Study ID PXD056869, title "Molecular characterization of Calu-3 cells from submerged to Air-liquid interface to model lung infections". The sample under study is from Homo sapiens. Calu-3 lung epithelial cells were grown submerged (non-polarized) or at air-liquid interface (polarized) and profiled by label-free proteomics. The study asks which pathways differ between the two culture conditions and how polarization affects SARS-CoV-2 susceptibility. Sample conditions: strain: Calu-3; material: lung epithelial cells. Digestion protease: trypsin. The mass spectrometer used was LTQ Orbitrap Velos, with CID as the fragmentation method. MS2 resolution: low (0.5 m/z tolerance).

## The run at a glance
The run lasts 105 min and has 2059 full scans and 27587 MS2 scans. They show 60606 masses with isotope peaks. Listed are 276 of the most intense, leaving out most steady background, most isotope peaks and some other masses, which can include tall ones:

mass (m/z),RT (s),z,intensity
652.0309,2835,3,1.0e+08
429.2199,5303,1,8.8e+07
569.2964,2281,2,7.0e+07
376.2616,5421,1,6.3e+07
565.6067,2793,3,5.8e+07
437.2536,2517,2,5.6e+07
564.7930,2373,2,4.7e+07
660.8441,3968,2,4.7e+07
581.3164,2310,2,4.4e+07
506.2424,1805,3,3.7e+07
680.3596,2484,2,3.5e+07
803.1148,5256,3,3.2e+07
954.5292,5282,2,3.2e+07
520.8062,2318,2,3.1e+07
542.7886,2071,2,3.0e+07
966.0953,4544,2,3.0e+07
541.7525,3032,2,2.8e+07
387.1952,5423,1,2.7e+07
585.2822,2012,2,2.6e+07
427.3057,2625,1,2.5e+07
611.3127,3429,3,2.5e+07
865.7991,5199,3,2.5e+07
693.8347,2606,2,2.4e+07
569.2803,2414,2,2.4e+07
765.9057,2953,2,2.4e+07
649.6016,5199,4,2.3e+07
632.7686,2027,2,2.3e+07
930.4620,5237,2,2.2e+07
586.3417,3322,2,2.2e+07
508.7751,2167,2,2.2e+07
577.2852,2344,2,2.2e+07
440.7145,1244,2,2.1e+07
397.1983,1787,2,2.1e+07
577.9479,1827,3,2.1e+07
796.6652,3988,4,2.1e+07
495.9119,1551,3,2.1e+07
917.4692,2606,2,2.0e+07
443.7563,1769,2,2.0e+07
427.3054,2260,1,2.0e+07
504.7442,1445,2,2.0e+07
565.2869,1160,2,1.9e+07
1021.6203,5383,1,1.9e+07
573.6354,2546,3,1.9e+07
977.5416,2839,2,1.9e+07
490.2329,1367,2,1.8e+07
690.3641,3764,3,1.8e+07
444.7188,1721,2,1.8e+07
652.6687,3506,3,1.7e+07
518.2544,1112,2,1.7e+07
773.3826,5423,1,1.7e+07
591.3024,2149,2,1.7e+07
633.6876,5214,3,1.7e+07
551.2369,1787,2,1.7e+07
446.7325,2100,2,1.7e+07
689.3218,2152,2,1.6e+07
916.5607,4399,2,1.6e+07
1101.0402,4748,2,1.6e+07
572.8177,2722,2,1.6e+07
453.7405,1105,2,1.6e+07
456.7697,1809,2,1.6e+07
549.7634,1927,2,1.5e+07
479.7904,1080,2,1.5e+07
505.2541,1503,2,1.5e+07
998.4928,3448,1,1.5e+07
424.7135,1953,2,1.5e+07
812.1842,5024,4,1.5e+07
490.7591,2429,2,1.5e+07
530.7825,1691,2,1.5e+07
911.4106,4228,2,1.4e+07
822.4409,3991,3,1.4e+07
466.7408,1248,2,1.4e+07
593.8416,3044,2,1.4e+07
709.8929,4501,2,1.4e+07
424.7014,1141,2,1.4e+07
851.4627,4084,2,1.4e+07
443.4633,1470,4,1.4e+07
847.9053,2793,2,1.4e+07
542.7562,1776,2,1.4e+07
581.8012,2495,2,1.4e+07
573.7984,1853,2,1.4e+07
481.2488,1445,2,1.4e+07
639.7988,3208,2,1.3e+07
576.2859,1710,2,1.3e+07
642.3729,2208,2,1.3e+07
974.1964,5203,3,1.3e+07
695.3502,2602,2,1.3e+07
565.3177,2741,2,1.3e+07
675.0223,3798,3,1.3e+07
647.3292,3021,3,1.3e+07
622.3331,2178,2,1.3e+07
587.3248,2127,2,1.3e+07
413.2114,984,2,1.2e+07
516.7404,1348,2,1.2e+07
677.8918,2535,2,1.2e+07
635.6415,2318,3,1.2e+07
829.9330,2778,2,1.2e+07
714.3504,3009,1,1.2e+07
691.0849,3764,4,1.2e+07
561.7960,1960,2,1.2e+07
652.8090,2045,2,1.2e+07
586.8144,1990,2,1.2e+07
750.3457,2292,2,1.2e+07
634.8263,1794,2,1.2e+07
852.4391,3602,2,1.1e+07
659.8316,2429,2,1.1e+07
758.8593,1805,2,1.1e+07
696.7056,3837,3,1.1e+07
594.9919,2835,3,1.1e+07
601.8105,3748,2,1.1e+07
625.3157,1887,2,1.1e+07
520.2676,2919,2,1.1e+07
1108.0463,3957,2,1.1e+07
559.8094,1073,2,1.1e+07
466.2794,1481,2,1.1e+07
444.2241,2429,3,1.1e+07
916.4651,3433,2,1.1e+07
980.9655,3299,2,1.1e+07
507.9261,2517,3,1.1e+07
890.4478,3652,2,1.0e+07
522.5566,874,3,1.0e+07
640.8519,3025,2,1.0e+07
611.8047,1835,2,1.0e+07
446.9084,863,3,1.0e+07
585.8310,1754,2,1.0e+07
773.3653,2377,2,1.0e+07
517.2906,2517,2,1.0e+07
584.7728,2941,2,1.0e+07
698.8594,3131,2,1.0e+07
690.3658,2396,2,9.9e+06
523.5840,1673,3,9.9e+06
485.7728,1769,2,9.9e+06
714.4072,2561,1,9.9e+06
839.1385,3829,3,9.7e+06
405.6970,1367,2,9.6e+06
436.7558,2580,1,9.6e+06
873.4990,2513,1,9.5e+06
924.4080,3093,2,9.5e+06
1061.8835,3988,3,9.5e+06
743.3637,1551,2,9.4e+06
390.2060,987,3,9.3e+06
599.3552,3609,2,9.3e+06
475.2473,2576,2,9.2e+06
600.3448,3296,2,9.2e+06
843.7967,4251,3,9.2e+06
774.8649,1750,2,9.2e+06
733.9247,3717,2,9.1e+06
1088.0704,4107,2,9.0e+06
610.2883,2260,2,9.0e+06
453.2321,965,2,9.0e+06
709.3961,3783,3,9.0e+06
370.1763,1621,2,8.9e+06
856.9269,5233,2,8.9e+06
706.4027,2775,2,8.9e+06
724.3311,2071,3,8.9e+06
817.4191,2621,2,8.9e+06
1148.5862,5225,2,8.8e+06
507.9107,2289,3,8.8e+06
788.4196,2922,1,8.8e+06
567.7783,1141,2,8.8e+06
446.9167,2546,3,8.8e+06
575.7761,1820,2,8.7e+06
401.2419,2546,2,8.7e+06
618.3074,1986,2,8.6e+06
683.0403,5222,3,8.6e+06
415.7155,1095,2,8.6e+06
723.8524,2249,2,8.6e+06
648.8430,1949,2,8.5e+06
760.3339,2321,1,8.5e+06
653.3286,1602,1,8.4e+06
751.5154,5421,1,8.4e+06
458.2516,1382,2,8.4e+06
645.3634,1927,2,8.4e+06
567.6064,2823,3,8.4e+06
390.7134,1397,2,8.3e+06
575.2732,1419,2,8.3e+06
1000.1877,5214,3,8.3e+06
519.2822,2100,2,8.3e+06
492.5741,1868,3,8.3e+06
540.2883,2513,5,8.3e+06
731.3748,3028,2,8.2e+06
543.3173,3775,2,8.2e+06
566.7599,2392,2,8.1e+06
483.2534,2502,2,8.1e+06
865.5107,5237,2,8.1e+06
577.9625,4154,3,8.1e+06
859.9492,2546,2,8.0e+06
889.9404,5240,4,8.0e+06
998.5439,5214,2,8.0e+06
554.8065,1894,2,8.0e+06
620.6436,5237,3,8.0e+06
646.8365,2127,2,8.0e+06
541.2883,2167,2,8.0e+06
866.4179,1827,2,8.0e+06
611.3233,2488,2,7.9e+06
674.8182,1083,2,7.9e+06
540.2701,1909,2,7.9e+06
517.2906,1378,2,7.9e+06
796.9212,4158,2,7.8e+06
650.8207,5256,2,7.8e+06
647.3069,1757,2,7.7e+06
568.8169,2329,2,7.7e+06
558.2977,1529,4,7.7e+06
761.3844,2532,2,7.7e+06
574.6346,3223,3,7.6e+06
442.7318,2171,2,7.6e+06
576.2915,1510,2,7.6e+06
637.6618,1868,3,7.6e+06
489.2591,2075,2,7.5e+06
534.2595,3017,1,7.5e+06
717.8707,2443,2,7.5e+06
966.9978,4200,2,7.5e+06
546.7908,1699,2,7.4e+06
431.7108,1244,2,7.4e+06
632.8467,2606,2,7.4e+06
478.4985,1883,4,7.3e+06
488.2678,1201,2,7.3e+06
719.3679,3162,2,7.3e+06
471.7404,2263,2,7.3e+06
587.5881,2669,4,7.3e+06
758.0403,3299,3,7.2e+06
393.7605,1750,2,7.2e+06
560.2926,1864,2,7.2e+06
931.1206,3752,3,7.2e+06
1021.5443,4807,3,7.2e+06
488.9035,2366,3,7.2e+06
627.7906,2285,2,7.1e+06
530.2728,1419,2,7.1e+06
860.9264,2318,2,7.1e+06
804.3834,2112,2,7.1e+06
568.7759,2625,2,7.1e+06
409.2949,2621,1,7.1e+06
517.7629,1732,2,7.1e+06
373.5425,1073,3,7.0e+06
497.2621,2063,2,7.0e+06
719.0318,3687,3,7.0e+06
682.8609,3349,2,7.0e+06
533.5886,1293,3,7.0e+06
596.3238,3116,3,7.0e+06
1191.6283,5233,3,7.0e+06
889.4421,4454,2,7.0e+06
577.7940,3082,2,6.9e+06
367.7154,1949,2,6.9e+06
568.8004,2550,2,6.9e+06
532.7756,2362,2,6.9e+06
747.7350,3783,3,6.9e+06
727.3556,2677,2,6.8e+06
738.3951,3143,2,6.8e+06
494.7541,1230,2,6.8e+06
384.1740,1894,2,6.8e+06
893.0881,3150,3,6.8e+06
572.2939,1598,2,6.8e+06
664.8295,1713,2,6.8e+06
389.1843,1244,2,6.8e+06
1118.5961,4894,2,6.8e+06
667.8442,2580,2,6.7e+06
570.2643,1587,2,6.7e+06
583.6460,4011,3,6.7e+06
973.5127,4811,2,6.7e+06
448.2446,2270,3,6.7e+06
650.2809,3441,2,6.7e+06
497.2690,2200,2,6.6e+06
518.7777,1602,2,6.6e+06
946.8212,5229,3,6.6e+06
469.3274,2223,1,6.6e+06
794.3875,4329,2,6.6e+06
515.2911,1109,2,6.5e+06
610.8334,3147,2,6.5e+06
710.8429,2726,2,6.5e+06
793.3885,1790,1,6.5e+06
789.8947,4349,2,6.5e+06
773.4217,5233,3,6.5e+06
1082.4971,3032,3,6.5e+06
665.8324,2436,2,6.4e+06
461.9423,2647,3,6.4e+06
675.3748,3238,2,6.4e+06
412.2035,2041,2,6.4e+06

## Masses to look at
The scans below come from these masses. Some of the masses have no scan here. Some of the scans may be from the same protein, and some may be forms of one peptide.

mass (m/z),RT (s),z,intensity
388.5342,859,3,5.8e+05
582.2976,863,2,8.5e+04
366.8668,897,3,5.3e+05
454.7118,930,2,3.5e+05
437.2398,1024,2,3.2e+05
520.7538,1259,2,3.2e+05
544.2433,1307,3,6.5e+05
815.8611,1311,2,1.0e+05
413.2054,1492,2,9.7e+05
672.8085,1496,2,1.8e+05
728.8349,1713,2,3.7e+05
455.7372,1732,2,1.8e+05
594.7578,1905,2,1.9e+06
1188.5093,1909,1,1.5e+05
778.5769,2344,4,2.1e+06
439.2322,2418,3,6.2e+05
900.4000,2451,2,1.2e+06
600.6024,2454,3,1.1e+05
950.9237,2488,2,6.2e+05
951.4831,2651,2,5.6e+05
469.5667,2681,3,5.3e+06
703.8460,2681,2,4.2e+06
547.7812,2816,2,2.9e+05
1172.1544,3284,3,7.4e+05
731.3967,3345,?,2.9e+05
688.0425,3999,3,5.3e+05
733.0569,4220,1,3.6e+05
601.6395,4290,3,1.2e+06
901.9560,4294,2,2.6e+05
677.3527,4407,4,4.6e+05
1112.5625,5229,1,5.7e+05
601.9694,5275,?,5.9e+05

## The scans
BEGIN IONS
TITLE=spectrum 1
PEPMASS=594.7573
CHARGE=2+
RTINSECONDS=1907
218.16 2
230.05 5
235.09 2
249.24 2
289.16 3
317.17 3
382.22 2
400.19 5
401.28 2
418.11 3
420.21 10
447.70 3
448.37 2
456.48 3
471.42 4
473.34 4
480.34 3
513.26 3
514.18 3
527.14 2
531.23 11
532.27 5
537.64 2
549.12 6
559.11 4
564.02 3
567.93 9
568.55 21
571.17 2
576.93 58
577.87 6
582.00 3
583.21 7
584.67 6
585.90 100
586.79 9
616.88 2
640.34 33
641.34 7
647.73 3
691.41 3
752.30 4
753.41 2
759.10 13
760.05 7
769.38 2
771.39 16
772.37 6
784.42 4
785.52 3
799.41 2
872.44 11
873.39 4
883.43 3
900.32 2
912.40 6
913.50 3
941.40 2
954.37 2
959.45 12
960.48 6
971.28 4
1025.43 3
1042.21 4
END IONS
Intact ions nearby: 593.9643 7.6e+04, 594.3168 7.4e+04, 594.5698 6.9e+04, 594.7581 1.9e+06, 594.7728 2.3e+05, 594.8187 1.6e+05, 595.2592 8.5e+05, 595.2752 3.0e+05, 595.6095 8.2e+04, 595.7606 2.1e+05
Rank 1: DNSTMGYMAAK
Certainty: 0.99
Protein: Heat shock protein HSP 90-alpha (HSP90AA1, P07900)
Annotated peaks:
585.90: p-H2O²⁺
640.34: y6
771.39: y7
959.45: y9
872.44: y8
531.23: b5-H2O
420.21: y4
641.34: y6 13C
583.21: y5
772.37: y7 13C
960.48: y9 13C
549.12: b5
230.05: b2
400.19: b4-H2O
873.39: y8 13C
971.28: b9
752.30: b7-NH3
317.17: b3
418.11: b4
1025.43: b10-NH3
954.37: b9-NH3
900.32: b8
941.40: y9-H2O
753.41: b7-NH3 13C
218.16: y2
769.38: b7

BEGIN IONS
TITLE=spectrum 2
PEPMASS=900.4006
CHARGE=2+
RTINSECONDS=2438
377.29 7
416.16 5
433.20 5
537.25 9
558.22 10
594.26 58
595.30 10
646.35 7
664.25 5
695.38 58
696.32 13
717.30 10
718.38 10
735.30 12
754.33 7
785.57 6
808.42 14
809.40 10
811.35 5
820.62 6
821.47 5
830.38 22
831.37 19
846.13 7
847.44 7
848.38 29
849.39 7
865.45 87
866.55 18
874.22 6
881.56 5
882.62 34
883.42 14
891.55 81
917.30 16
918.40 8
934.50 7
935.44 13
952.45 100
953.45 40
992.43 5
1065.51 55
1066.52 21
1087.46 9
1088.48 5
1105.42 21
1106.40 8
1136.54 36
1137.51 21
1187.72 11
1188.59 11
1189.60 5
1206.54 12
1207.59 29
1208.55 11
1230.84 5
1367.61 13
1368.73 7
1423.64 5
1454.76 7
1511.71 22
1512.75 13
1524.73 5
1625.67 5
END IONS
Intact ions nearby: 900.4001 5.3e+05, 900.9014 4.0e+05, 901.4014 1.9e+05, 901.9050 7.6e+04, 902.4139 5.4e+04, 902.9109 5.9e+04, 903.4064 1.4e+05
Rank 1: C(+57.02)QGSC(+57.02)AALSGLTGC(+57.02)TTR
Certainty: 0.99
Protein: IgGFc-binding protein (FCGBP, Q9Y6R7)
Annotated peaks:
952.45: y9
865.45: y8
891.55: p-H2O²⁺
594.26: y5
695.38: y6
1065.51: y10
953.45: y9 13C
1136.54: y11
848.38: b8
1207.59: y12
830.38: b8-H2O
1511.71: y15
1137.51: y11 13C
1066.52: y10 13C
1105.42: b11
866.55: y8 13C
917.30: b9-H2O
808.42: y7
1512.75: y15 13C
935.44: b9 or y9-NH3
696.32: y6 13C
1367.61: y13
1206.54: b12
735.30: b7
1208.55: y12 13C
1188.59: b12-H2O
717.30: b7-H2O
595.30: y5 13C
537.25: y4
1087.46: b11-H2O
1106.40: b11 13C
1454.76: y14
1368.73: y13 13C
646.35: b6-H2O
934.50: y9-H2O
377.29: y3
849.39: b8 13C
847.44: y8-H2O
820.62: y16²⁺
664.25: b6
416.16: b4-NH3
811.35: y16-H2O²⁺
992.43: b10
1423.64: b14
1625.67: b16
1524.73: b15

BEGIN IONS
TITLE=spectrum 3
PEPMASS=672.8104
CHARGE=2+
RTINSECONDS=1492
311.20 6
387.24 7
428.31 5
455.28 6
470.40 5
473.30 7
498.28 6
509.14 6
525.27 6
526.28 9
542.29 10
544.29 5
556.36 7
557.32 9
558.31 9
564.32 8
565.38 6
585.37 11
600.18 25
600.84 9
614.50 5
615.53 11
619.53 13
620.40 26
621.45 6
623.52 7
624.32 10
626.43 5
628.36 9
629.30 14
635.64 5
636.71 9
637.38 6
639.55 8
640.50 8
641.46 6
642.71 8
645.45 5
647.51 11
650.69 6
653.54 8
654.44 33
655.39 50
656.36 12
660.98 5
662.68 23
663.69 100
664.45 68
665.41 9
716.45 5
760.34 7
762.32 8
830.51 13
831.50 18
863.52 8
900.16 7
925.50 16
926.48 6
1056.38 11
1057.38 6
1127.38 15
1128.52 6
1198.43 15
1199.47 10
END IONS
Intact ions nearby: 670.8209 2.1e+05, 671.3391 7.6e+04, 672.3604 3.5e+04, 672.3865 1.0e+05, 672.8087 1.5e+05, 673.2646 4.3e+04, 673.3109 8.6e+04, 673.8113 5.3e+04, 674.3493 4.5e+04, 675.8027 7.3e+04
Compared with scan 1, this peptide measures about 156.11 Da heavier. Moved by the same mass: scan 1's b3 to 473.30 (b4 here), b7 to 925.50 (b8 here), b8 to 1056.38 (b9 here), b9 to 1127.38 (b10 here).
Rank 1: RDNSTMGYMAAK
Certainty: 0.99
Protein: Heat shock protein HSP 90-alpha (HSP90AA1, P07900)
Annotated peaks:
663.69: p-H2O²⁺
925.50: b8
1198.43: b11
1127.38: b10
1056.38: b9
1199.47: b11 13C
557.32: b5-NH3
762.32: b7
556.36: b5-H2O
473.30: b4
1128.52: b10 13C
1057.38: b9 13C
926.48: b8 13C
455.28: b4-H2O

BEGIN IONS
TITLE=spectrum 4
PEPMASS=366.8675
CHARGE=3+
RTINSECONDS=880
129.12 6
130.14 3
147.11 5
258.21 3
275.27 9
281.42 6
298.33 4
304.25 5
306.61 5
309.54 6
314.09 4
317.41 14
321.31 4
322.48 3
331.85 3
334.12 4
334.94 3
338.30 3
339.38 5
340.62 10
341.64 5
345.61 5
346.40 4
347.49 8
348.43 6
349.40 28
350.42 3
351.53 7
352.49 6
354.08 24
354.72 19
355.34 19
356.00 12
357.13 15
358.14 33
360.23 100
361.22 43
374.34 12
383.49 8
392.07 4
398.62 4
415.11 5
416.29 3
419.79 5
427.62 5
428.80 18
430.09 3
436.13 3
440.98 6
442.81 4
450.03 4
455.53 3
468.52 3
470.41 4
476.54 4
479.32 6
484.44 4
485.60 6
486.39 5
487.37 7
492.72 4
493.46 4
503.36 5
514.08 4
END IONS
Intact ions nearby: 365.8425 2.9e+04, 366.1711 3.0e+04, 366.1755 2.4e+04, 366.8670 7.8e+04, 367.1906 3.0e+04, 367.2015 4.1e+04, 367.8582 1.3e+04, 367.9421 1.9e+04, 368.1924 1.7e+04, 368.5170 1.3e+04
Rank 1: PQLEQENIK
Certainty: 0.40
Also possible: DGTAGIPNLQL, probability 0.05
Annotated peaks under the best match:
354.08: b6-H2O²⁺
357.13: y3-NH3
374.34: y3
147.11: y1
503.36: y4

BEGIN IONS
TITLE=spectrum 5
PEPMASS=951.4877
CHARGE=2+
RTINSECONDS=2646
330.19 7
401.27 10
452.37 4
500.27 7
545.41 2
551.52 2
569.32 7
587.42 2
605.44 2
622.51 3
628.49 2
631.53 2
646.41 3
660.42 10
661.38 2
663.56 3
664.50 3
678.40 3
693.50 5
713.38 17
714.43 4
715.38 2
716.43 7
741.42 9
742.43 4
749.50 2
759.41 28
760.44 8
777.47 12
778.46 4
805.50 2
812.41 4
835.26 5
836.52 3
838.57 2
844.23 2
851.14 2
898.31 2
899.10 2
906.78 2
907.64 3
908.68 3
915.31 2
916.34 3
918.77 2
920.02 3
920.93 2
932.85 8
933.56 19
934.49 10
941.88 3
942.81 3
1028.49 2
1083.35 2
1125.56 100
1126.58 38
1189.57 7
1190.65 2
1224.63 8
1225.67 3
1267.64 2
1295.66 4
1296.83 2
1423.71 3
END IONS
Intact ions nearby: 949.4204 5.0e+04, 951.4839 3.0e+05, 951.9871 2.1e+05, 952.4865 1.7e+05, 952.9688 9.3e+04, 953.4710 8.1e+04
Rank 1: TITYQAVPSEVPNEEPK
Certainty: 0.99
Protein: Eukaryotic translation initiation factor 2A (EIF2A, Q9BY44)
Annotated peaks:
1125.56: y10
1126.58: y10 13C
759.41: b7-H2O
933.56: a9
713.38: y6
777.47: b7
660.42: b6-H2O
1224.63: y11
1189.57: b11
778.46: b7 13C
1295.66: y12
714.43: y6 13C
812.41: y7
678.40: b6
1225.67: y11 13C
1423.71: y13
1190.65: b11 13C
749.50: a7
1296.83: y12 13C

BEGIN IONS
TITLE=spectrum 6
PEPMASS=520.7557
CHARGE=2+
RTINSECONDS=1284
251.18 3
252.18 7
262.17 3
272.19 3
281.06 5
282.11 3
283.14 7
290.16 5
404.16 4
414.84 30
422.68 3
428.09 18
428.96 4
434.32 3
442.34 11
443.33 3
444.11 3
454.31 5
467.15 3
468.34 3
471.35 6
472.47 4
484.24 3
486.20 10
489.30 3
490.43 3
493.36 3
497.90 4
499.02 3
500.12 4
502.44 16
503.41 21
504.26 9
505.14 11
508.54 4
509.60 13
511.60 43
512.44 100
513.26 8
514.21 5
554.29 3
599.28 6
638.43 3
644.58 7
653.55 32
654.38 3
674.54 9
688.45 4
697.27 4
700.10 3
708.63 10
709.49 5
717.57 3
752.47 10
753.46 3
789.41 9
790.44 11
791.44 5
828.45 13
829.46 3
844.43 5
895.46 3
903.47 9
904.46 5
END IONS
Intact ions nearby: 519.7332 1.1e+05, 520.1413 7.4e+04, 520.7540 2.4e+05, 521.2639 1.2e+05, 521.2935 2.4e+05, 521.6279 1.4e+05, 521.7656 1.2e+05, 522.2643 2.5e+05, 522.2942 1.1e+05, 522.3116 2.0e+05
Rank 1: HNTMDAVPR
Certainty: 0.98
Protein: Solute carrier family 12 member 2 (SLC12A2, P55011)
Annotated peaks:
511.60: p-H2O²⁺
442.34: y4
789.41: y7
903.47: y8
252.18: b2
599.28: b5
904.46: y8 13C
688.45: y6
272.19: y2
484.24: b4
443.33: y4 13C
467.15: b4-NH3

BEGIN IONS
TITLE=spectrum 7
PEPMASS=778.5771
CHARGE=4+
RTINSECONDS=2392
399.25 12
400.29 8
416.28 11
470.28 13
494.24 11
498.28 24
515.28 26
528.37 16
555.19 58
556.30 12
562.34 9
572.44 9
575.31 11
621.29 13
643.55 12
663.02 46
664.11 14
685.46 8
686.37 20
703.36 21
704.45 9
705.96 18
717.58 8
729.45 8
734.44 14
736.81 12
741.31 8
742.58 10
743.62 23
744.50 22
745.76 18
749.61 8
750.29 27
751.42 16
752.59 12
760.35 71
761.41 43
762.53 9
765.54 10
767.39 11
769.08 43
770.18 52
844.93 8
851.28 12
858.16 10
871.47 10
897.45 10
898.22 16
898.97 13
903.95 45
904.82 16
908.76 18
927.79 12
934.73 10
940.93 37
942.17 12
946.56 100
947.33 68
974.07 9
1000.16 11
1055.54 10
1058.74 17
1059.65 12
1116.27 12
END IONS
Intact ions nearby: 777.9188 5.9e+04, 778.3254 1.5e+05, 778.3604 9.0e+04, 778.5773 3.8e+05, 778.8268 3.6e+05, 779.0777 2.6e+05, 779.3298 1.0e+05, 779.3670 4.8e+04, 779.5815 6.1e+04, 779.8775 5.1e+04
Rank 1: LC(+57.02)GAC(+57.02)GNFDGDQTNDWHDSQEKPAMEK via the M+1 peak
Certainty: 0.60
Also possible: LC(+57.02)GAC(+57.02)GNFDGDQTN(+0.98)DWHDSQEKPAMEK, probability 0.10; LC(+57.02)GAC(+57.02)GNFDGDQTNDWHDSQ(+0.98)EKPAMEK, probability 0.10
Protein: IgGFc-binding protein (FCGBP, Q9Y6R7), if the peptide is right
Annotated peaks under the best match:
946.56: y25³⁺
903.95: y23³⁺
703.36: y6
686.37: y6-NH3
1058.74: y18²⁺
1116.27: y19²⁺
575.31: y5
858.16: y14²⁺
704.45: y6 13C
562.34: b5

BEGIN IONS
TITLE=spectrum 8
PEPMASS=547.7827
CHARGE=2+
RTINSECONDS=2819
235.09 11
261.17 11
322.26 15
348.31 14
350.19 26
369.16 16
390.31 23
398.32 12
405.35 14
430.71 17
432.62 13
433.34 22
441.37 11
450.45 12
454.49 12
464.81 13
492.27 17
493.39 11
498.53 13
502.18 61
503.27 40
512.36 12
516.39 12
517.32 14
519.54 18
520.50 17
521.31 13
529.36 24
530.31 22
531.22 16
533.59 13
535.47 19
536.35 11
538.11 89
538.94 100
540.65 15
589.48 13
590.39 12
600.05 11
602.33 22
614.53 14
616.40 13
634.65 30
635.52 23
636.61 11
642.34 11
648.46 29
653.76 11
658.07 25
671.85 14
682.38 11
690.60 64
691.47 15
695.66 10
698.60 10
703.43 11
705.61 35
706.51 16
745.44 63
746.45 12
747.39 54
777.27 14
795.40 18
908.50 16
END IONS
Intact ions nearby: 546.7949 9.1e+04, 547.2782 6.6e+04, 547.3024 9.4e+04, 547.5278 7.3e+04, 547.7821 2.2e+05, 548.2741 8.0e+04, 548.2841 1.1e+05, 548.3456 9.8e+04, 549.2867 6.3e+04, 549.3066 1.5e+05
Rank 1: FSLGYHQSR
Certainty: 0.65
Protein: Neutral alpha-glucosidase AB (GANAB, Q14697), if the peptide is right
Annotated peaks:
538.94: p-H2O²⁺
690.60: y5
747.39: y6
705.61: b6
390.31: y3
706.51: b6 13C
691.47: y5 13C
405.35: b4
348.31: b3
235.09: b2

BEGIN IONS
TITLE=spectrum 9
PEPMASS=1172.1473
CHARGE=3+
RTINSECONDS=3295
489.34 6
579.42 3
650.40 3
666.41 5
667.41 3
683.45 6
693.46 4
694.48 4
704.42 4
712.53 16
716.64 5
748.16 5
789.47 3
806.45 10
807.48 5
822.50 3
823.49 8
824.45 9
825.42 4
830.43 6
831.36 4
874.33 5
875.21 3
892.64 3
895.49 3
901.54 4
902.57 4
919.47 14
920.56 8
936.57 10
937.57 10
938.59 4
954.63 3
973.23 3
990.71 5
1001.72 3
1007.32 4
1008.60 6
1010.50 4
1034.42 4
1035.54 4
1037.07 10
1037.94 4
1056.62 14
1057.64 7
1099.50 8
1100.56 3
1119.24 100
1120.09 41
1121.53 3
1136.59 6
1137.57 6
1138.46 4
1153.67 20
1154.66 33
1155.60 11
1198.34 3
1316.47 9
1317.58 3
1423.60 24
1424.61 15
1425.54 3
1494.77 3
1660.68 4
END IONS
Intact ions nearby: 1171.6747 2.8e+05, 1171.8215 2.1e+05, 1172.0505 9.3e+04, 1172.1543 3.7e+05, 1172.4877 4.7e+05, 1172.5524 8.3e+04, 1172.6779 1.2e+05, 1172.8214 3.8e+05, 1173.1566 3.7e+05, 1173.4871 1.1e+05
Rank 1: GC(+57.02)GEGC(+57.02)GPQGC(+57.02)PVC(+57.02)LAEETAPYESNEAC(+57.02)GQLR via the M+1 peak
Certainty: 0.30
Also possible: GC(+57.02)GEGC(+57.02)GPQGC(+57.02)PVC(+57.02)LAEETAPYESN(+0.98)EAC(+57.02)GQLR, probability 0.15; GC(+57.02)GEGC(+57.02)GPQ(+0.98)GC(+57.02)PVC(+57.02)LAEETAPYESNEAC(+57.02)GQLR, probability 0.05
Protein: IgGFc-binding protein (FCGBP, Q9Y6R7), if the peptide is right
Annotated peaks under the best match:
1423.60: y12
712.53: y12²⁺
1424.61: y12 13C
1037.07: b20-H2O²⁺
1316.47: b13
1099.50: y19²⁺
1034.42: y9
1660.68: b16
704.42: y6
1317.58: b13 13C
1494.77: y13
895.49: b17²⁺

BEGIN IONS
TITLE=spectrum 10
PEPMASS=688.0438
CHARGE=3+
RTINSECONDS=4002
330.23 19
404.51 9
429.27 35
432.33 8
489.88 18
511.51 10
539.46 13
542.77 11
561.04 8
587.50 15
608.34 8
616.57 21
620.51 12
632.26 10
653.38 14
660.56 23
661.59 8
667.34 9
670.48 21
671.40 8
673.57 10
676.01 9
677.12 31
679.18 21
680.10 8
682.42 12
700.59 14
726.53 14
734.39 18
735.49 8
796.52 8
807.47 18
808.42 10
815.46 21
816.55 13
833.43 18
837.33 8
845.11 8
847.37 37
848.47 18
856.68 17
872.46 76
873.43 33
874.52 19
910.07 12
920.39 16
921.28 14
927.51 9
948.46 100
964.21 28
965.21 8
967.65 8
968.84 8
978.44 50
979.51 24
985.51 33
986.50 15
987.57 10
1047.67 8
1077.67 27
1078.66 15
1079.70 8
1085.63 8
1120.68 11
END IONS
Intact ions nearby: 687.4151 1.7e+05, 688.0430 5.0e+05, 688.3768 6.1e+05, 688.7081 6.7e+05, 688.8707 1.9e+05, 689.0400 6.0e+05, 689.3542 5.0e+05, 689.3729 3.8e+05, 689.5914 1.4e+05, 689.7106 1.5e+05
Rank 1: RIDFSDIMVLGDINTKPK
Certainty: 0.99
Protein: Solute carrier family 12 member 2 (SLC12A2, P55011)
Annotated peaks:
872.46: y8
978.44: b8
847.37: b7
873.43: y8 13C
985.51: y9
979.51: b8 13C
815.46: y7
489.88: b8²⁺
848.47: b7 13C
734.39: b6
986.50: y9 13C
816.55: y7 13C
539.46: b9²⁺
910.07: b16²⁺
542.77: y10²⁺
735.49: b6 13C
608.34: y11²⁺
967.65: y9-H2O

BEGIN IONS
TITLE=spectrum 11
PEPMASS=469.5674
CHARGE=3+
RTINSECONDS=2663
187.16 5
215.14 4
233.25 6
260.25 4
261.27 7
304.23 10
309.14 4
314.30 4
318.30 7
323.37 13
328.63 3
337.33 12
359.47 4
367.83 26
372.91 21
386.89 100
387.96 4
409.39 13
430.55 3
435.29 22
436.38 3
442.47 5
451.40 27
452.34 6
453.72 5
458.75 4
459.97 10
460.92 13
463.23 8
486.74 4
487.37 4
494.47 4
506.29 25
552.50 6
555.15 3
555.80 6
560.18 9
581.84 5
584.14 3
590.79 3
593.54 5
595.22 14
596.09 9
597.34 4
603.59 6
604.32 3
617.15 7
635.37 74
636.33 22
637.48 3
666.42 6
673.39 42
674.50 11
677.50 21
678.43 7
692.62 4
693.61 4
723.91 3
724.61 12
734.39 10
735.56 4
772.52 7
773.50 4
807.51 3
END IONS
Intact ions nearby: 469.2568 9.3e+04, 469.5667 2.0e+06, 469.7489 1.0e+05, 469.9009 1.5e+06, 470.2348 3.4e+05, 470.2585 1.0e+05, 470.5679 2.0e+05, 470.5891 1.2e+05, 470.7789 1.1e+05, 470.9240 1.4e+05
Rank 1: KEGMNIVEAMER
Certainty: 0.99
Protein: Peptidyl-prolyl cis-trans isomerase A (PPIA, P62937)
Annotated peaks:
386.89: b7²⁺
635.37: y5
673.39: b6
451.40: b8²⁺
367.83: y6²⁺
506.29: y4
435.29: y3
636.33: y5 13C
337.33: b6²⁺
674.50: b6 13C
304.23: y2
734.39: y6
560.18: b5
772.52: b7
735.56: y6 13C
773.50: b7 13C
436.38: y3 13C

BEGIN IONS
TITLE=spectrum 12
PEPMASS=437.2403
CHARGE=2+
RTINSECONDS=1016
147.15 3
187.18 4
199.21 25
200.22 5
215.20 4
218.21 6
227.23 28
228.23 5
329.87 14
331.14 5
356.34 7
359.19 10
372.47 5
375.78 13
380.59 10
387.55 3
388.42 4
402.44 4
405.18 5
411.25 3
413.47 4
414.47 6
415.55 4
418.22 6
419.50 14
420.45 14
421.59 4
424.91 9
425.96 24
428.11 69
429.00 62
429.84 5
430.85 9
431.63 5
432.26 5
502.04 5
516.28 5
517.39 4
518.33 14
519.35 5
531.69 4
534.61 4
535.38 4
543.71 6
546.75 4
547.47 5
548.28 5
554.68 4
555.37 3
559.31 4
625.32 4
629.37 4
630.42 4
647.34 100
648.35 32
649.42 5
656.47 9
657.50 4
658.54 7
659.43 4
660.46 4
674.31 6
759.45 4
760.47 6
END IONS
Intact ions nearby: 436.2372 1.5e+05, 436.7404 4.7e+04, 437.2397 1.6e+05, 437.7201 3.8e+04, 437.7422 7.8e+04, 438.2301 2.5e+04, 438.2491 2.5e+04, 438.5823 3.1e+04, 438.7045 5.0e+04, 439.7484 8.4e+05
Rank 1: LLEGQDAK
Certainty: 0.99
Protein: Keratin, type I cytoskeletal 13 (KRT13, P13646) (or a close relative), a common contaminant
Annotated peaks:
647.34: y6
428.11: p-H2O²⁺
648.35: y6 13C
227.23: b2
199.21: a2
518.33: y5
656.47: b6
356.34: b3
760.47: y7
218.21: y2
519.35: y5 13C
629.37: y6-H2O
657.50: b6 13C
147.15: y1

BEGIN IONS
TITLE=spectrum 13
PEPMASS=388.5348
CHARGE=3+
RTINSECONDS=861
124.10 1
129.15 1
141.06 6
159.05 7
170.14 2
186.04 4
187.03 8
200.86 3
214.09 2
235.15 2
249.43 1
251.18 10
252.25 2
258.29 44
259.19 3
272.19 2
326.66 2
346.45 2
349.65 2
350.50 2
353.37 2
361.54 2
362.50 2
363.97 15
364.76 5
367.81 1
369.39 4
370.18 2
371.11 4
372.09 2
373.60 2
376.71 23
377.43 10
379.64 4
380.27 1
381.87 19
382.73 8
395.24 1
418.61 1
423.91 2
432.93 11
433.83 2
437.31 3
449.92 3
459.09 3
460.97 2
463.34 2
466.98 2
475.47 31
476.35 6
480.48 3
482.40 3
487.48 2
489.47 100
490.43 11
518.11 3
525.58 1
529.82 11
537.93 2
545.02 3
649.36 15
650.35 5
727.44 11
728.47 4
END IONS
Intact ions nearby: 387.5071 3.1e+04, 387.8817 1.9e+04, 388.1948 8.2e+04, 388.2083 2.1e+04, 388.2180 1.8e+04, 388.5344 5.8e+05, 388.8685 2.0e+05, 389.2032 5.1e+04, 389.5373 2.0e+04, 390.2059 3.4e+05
Rank 1: GELHPDDRPK
Certainty: 0.98
Protein: Cytochrome b5 (CYB5A, P00167)
Annotated peaks:
489.47: y8²⁺
258.29: y4²⁺
649.36: b6
727.44: y6
432.93: y7²⁺
187.03: b2
159.05: a2
650.35: b6 13C
728.47: y6 13C
437.31: b4
272.19: a3

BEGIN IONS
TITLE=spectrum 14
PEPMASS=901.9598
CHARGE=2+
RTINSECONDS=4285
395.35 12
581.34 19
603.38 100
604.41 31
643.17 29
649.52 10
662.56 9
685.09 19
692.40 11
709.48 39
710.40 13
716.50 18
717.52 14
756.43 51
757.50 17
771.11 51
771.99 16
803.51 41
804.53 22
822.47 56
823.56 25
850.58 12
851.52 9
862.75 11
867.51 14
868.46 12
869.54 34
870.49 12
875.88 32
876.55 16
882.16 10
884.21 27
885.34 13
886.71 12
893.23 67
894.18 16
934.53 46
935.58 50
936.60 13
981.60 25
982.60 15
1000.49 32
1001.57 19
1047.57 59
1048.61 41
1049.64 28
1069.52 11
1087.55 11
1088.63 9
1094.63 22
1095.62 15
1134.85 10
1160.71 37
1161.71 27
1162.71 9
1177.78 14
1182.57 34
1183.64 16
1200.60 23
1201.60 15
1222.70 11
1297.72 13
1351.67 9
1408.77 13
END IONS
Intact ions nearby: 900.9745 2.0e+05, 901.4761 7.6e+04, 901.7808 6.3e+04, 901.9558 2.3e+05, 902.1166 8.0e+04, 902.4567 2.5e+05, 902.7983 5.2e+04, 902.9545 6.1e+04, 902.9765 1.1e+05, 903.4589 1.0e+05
Rank 1: FDGDAHLLMSIPSPFR
Certainty: 0.99
Protein: IgGFc-binding protein (FCGBP, Q9Y6R7)
Annotated peaks:
603.38: y5
893.23: p-H2O²⁺
1047.57: y9
771.11: y14²⁺
756.43: b7
934.53: y8
803.51: y7
1048.61: y9 13C
1160.71: y10
869.54: b8
1182.57: b11-H2O
1000.49: b9
604.41: y5 13C
643.17: b6
1161.71: y10 13C
1200.60: b11
804.53: y7 13C
1001.57: b9 13C
685.09: y12²⁺
716.50: y6
757.50: b7 13C
1183.64: b11-H2O 13C
1201.60: b11 13C
1297.72: y11 or b12
870.49: b8 13C
1087.55: b10
1069.52: b10-H2O
649.52: y11²⁺ or b12²⁺
1088.63: b10 13C

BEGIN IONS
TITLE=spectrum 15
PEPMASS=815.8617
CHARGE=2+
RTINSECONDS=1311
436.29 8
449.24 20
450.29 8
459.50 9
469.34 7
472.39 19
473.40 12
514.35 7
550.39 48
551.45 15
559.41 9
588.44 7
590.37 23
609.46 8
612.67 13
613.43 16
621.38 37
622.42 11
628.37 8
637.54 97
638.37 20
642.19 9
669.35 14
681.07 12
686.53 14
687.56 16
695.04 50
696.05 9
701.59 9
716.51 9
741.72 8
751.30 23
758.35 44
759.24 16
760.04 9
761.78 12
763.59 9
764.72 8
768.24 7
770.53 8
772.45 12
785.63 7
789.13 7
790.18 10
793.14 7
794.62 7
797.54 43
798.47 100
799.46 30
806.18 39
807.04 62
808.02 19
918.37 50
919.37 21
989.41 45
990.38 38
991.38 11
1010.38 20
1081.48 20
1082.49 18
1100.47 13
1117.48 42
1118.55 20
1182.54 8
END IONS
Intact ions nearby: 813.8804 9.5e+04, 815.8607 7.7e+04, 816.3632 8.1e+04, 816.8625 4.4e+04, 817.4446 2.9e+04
Rank 1: LEDGVQAC(+57.02)HATGC(+57.02)GR
Certainty: 0.99
Protein: IgGFc-binding protein (FCGBP, Q9Y6R7)
Annotated peaks:
637.54: y12²⁺
807.04: p-H2O²⁺
918.37: y8
695.04: y13²⁺
550.39: y5
989.41: y9
758.35: y7
1117.48: y10
621.38: y6
919.37: y8 13C
1010.38: b9
1118.55: y10 13C
1081.48: b10
449.24: y4
759.24: y7 13C
551.45: y5 13C
1100.47: y10-NH3
622.42: y6 13C
642.19: b6
559.41: y10²⁺
1182.54: b11
450.29: y4 13C
628.37: y12-H2O²⁺
514.35: b5

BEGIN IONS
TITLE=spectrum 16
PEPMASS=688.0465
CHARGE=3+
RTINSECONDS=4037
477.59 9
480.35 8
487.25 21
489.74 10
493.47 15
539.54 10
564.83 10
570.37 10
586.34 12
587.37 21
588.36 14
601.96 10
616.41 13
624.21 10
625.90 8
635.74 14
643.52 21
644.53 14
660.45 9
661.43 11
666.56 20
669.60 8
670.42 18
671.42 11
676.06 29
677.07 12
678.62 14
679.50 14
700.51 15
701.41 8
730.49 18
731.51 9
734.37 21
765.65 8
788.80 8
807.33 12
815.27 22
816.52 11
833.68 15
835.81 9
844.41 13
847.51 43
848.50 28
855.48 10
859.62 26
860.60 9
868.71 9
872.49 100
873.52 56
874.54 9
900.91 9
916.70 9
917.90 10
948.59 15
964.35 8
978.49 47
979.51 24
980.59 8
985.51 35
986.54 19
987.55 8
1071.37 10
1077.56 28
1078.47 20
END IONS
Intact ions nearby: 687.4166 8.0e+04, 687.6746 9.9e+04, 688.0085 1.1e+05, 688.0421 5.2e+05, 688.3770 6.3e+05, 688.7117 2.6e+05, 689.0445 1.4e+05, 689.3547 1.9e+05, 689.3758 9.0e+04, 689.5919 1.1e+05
The same precursor as scan 10. The peaks in common include that scan's b6, b7, b8, b8²⁺, b9²⁺, y8 and y9.
Rank 1: RIDFSDIMVLGDINTKPK
Certainty: 0.99
Protein: Solute carrier family 12 member 2 (SLC12A2, P55011)
Annotated peaks:
872.49: y8
873.52: y8 13C
978.49: b8
847.51: b7
985.51: y9
1077.56: b9
848.50: b7 13C
979.51: b8 13C
734.37: b6
587.37: y5
1078.47: b9 13C
986.54: y9 13C
493.47: y9²⁺
700.51: y6
855.48: y8-NH3
570.37: y5-NH3
489.74: b8²⁺
539.54: b9²⁺
701.41: y6 13C

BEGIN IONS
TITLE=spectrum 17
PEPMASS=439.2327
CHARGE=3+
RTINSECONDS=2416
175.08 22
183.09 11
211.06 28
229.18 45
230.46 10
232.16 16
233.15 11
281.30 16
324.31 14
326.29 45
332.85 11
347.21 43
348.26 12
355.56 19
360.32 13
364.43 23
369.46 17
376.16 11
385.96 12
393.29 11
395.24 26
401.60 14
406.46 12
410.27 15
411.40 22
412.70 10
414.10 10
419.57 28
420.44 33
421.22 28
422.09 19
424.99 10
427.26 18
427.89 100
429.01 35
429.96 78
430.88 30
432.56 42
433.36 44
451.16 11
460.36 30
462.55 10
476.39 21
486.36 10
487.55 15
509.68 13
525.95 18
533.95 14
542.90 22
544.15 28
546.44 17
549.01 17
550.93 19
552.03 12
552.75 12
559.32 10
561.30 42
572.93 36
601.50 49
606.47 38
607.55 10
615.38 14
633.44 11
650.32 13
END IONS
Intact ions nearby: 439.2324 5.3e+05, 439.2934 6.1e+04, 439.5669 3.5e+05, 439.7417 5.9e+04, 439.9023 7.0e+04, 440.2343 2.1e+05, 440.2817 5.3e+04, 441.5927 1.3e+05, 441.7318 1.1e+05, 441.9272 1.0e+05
Rank 1: NGGIHYITLDGR
Certainty: 0.99
Protein: IgGFc-binding protein (FCGBP, Q9Y6R7)
Annotated peaks:
601.50: y11²⁺
229.18: b3
433.36: p-H2O³⁺
347.21: y3
561.30: y5
572.93: y10²⁺
460.36: y4
542.90: b10²⁺
175.08: y1
232.16: y2

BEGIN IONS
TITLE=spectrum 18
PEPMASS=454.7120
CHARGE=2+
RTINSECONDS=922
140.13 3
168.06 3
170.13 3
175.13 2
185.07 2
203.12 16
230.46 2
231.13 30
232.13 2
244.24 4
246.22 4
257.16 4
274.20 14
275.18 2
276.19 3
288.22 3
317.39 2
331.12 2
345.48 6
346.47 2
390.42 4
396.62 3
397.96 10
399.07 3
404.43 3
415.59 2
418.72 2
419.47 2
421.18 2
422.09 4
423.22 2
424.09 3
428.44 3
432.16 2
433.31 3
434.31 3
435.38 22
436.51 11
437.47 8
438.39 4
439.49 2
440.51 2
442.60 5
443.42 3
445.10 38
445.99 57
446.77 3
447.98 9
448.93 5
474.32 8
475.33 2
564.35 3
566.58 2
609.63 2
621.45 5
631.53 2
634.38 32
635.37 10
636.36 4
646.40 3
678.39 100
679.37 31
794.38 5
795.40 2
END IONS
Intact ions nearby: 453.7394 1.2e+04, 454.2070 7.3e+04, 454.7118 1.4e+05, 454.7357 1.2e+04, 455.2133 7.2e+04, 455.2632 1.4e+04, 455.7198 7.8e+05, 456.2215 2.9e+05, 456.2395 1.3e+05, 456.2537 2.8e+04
Rank 1: TEGGEPYR
Certainty: 0.99
Protein: Neutral alpha-glucosidase AB (GANAB, Q14697)
Annotated peaks:
678.39: y6
445.99: p-H2O²⁺
679.37: y6 13C
231.13: b2
435.38: y3
203.12: a2
474.32: b5
621.45: y5
564.35: y4
288.22: b3
475.33: b5 13C

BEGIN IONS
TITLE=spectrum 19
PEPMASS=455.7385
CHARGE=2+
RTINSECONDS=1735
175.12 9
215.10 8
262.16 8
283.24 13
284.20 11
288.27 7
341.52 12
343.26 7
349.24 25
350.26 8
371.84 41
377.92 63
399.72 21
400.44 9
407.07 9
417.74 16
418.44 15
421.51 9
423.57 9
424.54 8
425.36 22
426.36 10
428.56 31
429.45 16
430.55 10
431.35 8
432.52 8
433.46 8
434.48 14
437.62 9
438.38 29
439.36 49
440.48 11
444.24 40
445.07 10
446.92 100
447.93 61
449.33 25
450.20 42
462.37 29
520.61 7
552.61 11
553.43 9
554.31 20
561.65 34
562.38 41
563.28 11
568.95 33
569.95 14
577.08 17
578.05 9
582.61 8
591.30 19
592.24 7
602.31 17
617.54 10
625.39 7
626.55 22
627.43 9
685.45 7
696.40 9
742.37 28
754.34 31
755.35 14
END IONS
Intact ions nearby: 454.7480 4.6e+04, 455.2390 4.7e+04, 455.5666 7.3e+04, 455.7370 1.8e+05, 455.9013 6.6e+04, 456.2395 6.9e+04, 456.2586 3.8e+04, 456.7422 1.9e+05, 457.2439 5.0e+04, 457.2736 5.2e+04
Rank 1: GVYELSSR
Certainty: 0.99
Protein: IgGFc-binding protein (FCGBP, Q9Y6R7)
Annotated peaks:
446.92: p-H2O²⁺
377.92: y6²⁺
562.38: b5
754.34: y6
462.37: y4
449.33: b4
349.24: y3
591.30: y5
755.35: y6 13C
563.28: b5 13C
175.12: y1
262.16: y2
350.26: y3 13C
592.24: y5 13C

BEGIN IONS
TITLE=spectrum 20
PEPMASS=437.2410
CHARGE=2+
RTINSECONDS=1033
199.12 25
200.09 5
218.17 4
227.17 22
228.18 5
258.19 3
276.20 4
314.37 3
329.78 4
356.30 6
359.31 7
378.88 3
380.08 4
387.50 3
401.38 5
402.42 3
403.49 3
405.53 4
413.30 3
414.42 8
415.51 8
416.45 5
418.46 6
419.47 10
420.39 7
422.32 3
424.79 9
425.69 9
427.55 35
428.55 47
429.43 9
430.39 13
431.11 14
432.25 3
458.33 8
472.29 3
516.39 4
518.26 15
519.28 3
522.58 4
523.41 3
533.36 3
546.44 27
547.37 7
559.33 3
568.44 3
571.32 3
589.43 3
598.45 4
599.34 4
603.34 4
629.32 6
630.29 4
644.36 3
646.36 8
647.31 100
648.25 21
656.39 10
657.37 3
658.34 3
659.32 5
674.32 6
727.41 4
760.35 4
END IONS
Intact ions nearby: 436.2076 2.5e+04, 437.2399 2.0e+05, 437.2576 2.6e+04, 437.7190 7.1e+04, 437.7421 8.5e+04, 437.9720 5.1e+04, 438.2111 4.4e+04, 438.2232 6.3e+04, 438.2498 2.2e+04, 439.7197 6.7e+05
Same precursor as scan 12 and at about the same time. Recurring here: scan 12's b2, b3, b6, y2, y5, y6 and y7.
Rank 1: LLEGQDAK
Certainty: 0.98
Protein: Keratin, type I cytoskeletal 13 (KRT13, P13646) (or a close relative), a common contaminant
Annotated peaks:
647.31: y6
428.55: p-H2O²⁺
199.12: a2
227.17: b2
648.25: y6 13C
518.26: y5
656.39: b6
356.30: b3
629.32: y6-H2O
218.17: y2
760.35: y7
727.41: b7
413.30: b4
519.28: y5 13C
657.37: b6 13C

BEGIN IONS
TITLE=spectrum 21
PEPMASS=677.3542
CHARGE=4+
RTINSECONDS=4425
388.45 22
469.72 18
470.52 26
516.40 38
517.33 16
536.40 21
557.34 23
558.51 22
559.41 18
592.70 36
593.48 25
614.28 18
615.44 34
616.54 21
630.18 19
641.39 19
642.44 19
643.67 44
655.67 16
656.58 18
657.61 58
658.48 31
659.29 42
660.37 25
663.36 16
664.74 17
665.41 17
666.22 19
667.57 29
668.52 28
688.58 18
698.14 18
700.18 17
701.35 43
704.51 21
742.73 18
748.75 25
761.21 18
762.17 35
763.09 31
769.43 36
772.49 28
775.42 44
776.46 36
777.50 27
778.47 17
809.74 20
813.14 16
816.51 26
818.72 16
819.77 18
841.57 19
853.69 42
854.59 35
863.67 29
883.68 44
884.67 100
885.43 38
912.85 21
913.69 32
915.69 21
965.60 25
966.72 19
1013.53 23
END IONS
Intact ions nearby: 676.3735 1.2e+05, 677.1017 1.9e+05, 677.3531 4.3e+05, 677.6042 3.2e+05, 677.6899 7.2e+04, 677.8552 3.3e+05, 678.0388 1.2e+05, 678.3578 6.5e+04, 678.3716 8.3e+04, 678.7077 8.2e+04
Rank 1: KHGLEVIYMIEPIDEYC(+57.02)VQQLK via the M+1 peak
Certainty: 0.90
Protein: Heat shock protein HSP 90-alpha (HSP90AA1, P07900)
Annotated peaks:
884.67: b15²⁺
657.61: b11²⁺
883.68: y14²⁺
775.42: y6
516.40: y4
615.44: y5
388.45: y3 or y6²⁺
536.40: b9²⁺
517.33: y4 13C

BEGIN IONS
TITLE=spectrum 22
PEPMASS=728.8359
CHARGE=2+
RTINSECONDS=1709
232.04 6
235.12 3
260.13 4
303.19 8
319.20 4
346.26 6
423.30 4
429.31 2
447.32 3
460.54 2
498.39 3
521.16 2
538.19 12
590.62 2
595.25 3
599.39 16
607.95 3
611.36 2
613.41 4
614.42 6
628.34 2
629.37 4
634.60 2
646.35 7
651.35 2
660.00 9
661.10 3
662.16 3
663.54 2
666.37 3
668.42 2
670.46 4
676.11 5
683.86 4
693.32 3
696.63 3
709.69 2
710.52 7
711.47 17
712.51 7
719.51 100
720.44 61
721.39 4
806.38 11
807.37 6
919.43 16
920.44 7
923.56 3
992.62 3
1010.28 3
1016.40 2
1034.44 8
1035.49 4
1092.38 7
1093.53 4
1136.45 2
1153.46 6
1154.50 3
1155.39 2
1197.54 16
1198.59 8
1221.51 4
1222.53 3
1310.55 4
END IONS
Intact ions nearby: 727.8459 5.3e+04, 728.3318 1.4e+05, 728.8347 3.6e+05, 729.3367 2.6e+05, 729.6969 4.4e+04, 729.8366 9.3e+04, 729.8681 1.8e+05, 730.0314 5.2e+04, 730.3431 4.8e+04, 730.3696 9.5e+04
Rank 1: C(+57.02)VYDLC(+57.02)AQKGDK
Certainty: 0.99
Protein: IgGFc-binding protein (FCGBP, Q9Y6R7)
Annotated peaks:
719.51: p-H2O²⁺
599.39: y10²⁺
1197.54: y10
919.43: y8
538.19: b4
806.38: y7
1034.44: y9
1198.59: y10 13C
920.44: y8 13C
646.35: y6
807.37: y7 13C
232.04: a2
260.13: b2
629.37: y6-NH3
1310.55: b11
423.30: b3
1035.49: y9 13C
319.20: y3
447.32: y4
628.34: y6-H2O
429.31: y4-H2O
1016.40: y9-H2O
651.35: b5

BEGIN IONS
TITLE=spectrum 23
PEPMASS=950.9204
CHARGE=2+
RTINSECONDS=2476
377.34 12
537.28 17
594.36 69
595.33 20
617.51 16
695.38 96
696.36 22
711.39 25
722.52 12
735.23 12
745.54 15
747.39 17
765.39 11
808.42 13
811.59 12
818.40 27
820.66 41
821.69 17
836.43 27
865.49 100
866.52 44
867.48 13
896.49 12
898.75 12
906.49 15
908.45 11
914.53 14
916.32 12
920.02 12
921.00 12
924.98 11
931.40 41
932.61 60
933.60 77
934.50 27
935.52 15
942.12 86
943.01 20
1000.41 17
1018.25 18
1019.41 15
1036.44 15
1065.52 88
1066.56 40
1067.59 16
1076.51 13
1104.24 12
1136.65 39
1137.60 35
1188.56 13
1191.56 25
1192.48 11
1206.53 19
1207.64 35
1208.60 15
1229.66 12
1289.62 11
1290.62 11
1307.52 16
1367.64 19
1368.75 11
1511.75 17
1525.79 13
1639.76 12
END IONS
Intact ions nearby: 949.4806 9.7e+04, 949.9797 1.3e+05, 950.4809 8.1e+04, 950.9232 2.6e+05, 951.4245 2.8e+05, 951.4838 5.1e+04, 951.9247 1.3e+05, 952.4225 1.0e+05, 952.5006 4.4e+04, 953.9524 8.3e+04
Relative to scan 2, the neutral mass is about 101.04 Da heavier. Recurring here: that scan's y7, y8, y10, y11, y12, y13, y15 and y16²⁺. Shifted by that mass: scan 2's b6 to 765.39 (b7 here), b7 to 836.43 (b8 here), b11 to 1206.53 (b12 here), b12 to 1307.52 (b13 here).
Rank 1: TC(+57.02)QGSC(+57.02)AALSGLTGC(+57.02)TTR
Certainty: 0.99
Protein: IgGFc-binding protein (FCGBP, Q9Y6R7)
Annotated peaks:
865.49: y8
695.38: y6
1065.52: y10
942.12: p-H2O²⁺
594.36: y5
866.52: y8 13C
931.40: b9-H2O
820.66: y16²⁺
1066.56: y10 13C
1136.65: y11
1207.64: y12
818.40: b8-H2O
836.43: b8
696.36: y6 13C
595.33: y5 13C
1206.53: b12
1367.64: y13
747.39: b7-H2O or y15-H2O²⁺
1511.75: y15
537.28: y4
1307.52: b13
1208.60: y12 13C
1036.44: b10
1076.51: b11-NH3
808.42: y7
1188.56: b12-H2O
377.34: y3
811.59: y16-H2O²⁺
1639.76: y16
1289.62: b13-H2O
1368.75: y13 13C
765.39: b7

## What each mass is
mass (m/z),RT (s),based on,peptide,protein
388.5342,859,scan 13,GELHPDDRPK,CYB5A
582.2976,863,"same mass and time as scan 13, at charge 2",GELHPDDRPK,CYB5A
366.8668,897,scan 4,PQLEQENIK (only a guess),-
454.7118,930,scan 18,TEGGEPYR,GANAB
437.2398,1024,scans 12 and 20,LLEGQDAK,"KRT13 (or a close relative), a contaminant"
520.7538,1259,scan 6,HNTMDAVPR,SLC12A2
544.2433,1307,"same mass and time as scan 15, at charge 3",LEDGVQAC(+57.02)HATGC(+57.02)GR,FCGBP
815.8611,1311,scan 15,LEDGVQAC(+57.02)HATGC(+57.02)GR,FCGBP
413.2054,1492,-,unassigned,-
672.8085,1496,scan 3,RDNSTMGYMAAK,HSP90AA1
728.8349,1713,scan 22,C(+57.02)VYDLC(+57.02)AQKGDK,FCGBP
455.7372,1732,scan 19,GVYELSSR,FCGBP
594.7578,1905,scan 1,DNSTMGYMAAK,HSP90AA1
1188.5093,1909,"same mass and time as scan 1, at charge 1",DNSTMGYMAAK,HSP90AA1
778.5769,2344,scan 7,LC(+57.02)GAC(+57.02)GNFDGDQTNDWHDSQEKPAMEK via the M+1 peak (uncertain),"FCGBP, if the peptide is right"
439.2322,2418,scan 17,NGGIHYITLDGR,FCGBP
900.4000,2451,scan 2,C(+57.02)QGSC(+57.02)AALSGLTGC(+57.02)TTR,FCGBP
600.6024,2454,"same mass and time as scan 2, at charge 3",C(+57.02)QGSC(+57.02)AALSGLTGC(+57.02)TTR,FCGBP
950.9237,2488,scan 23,TC(+57.02)QGSC(+57.02)AALSGLTGC(+57.02)TTR,FCGBP
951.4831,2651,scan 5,TITYQAVPSEVPNEEPK,EIF2A
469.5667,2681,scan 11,KEGMNIVEAMER,PPIA
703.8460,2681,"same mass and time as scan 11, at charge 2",KEGMNIVEAMER,PPIA
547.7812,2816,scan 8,FSLGYHQSR (uncertain),"GANAB, if the peptide is right"
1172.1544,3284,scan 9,GC(+57.02)GEGC(+57.02)GPQGC(+57.02)PVC(+57.02)LAEETAPYESNEAC(+57.02)GQLR via the M+1 peak (only a guess),"FCGBP, if the peptide is right"
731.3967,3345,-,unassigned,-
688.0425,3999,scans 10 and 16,RIDFSDIMVLGDINTKPK,SLC12A2
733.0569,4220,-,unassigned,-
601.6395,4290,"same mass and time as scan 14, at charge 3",FDGDAHLLMSIPSPFR,FCGBP
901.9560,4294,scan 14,FDGDAHLLMSIPSPFR,FCGBP
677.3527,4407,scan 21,KHGLEVIYMIEPIDEYC(+57.02)VQQLK via the M+1 peak,HSP90AA1
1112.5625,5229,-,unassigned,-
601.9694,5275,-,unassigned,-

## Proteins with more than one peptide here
- Scans 1, 3 and 21: 3 peptides of Heat shock protein HSP 90-alpha (HSP90AA1, P07900). These scans cover residues 513-534 and 620-631 of its 732 residues.
- Scans 2, 14, 15, 17, 19, 22 and 23: 7 peptides of IgGFc-binding protein (FCGBP, Q9Y6R7). These scans cover residues 4841-4855, 4859-4870, 4964-4979, 5076-5087, 5133-5150 and 5257-5264 of its 5405 residues. Scans 7 and 9 may belong here too.
- Scans 6, 10 and 16: 2 peptides of Solute carrier family 12 member 2 (SLC12A2, P55011). These scans cover residues 215-223 and 1080-1097 of its 1212 residues.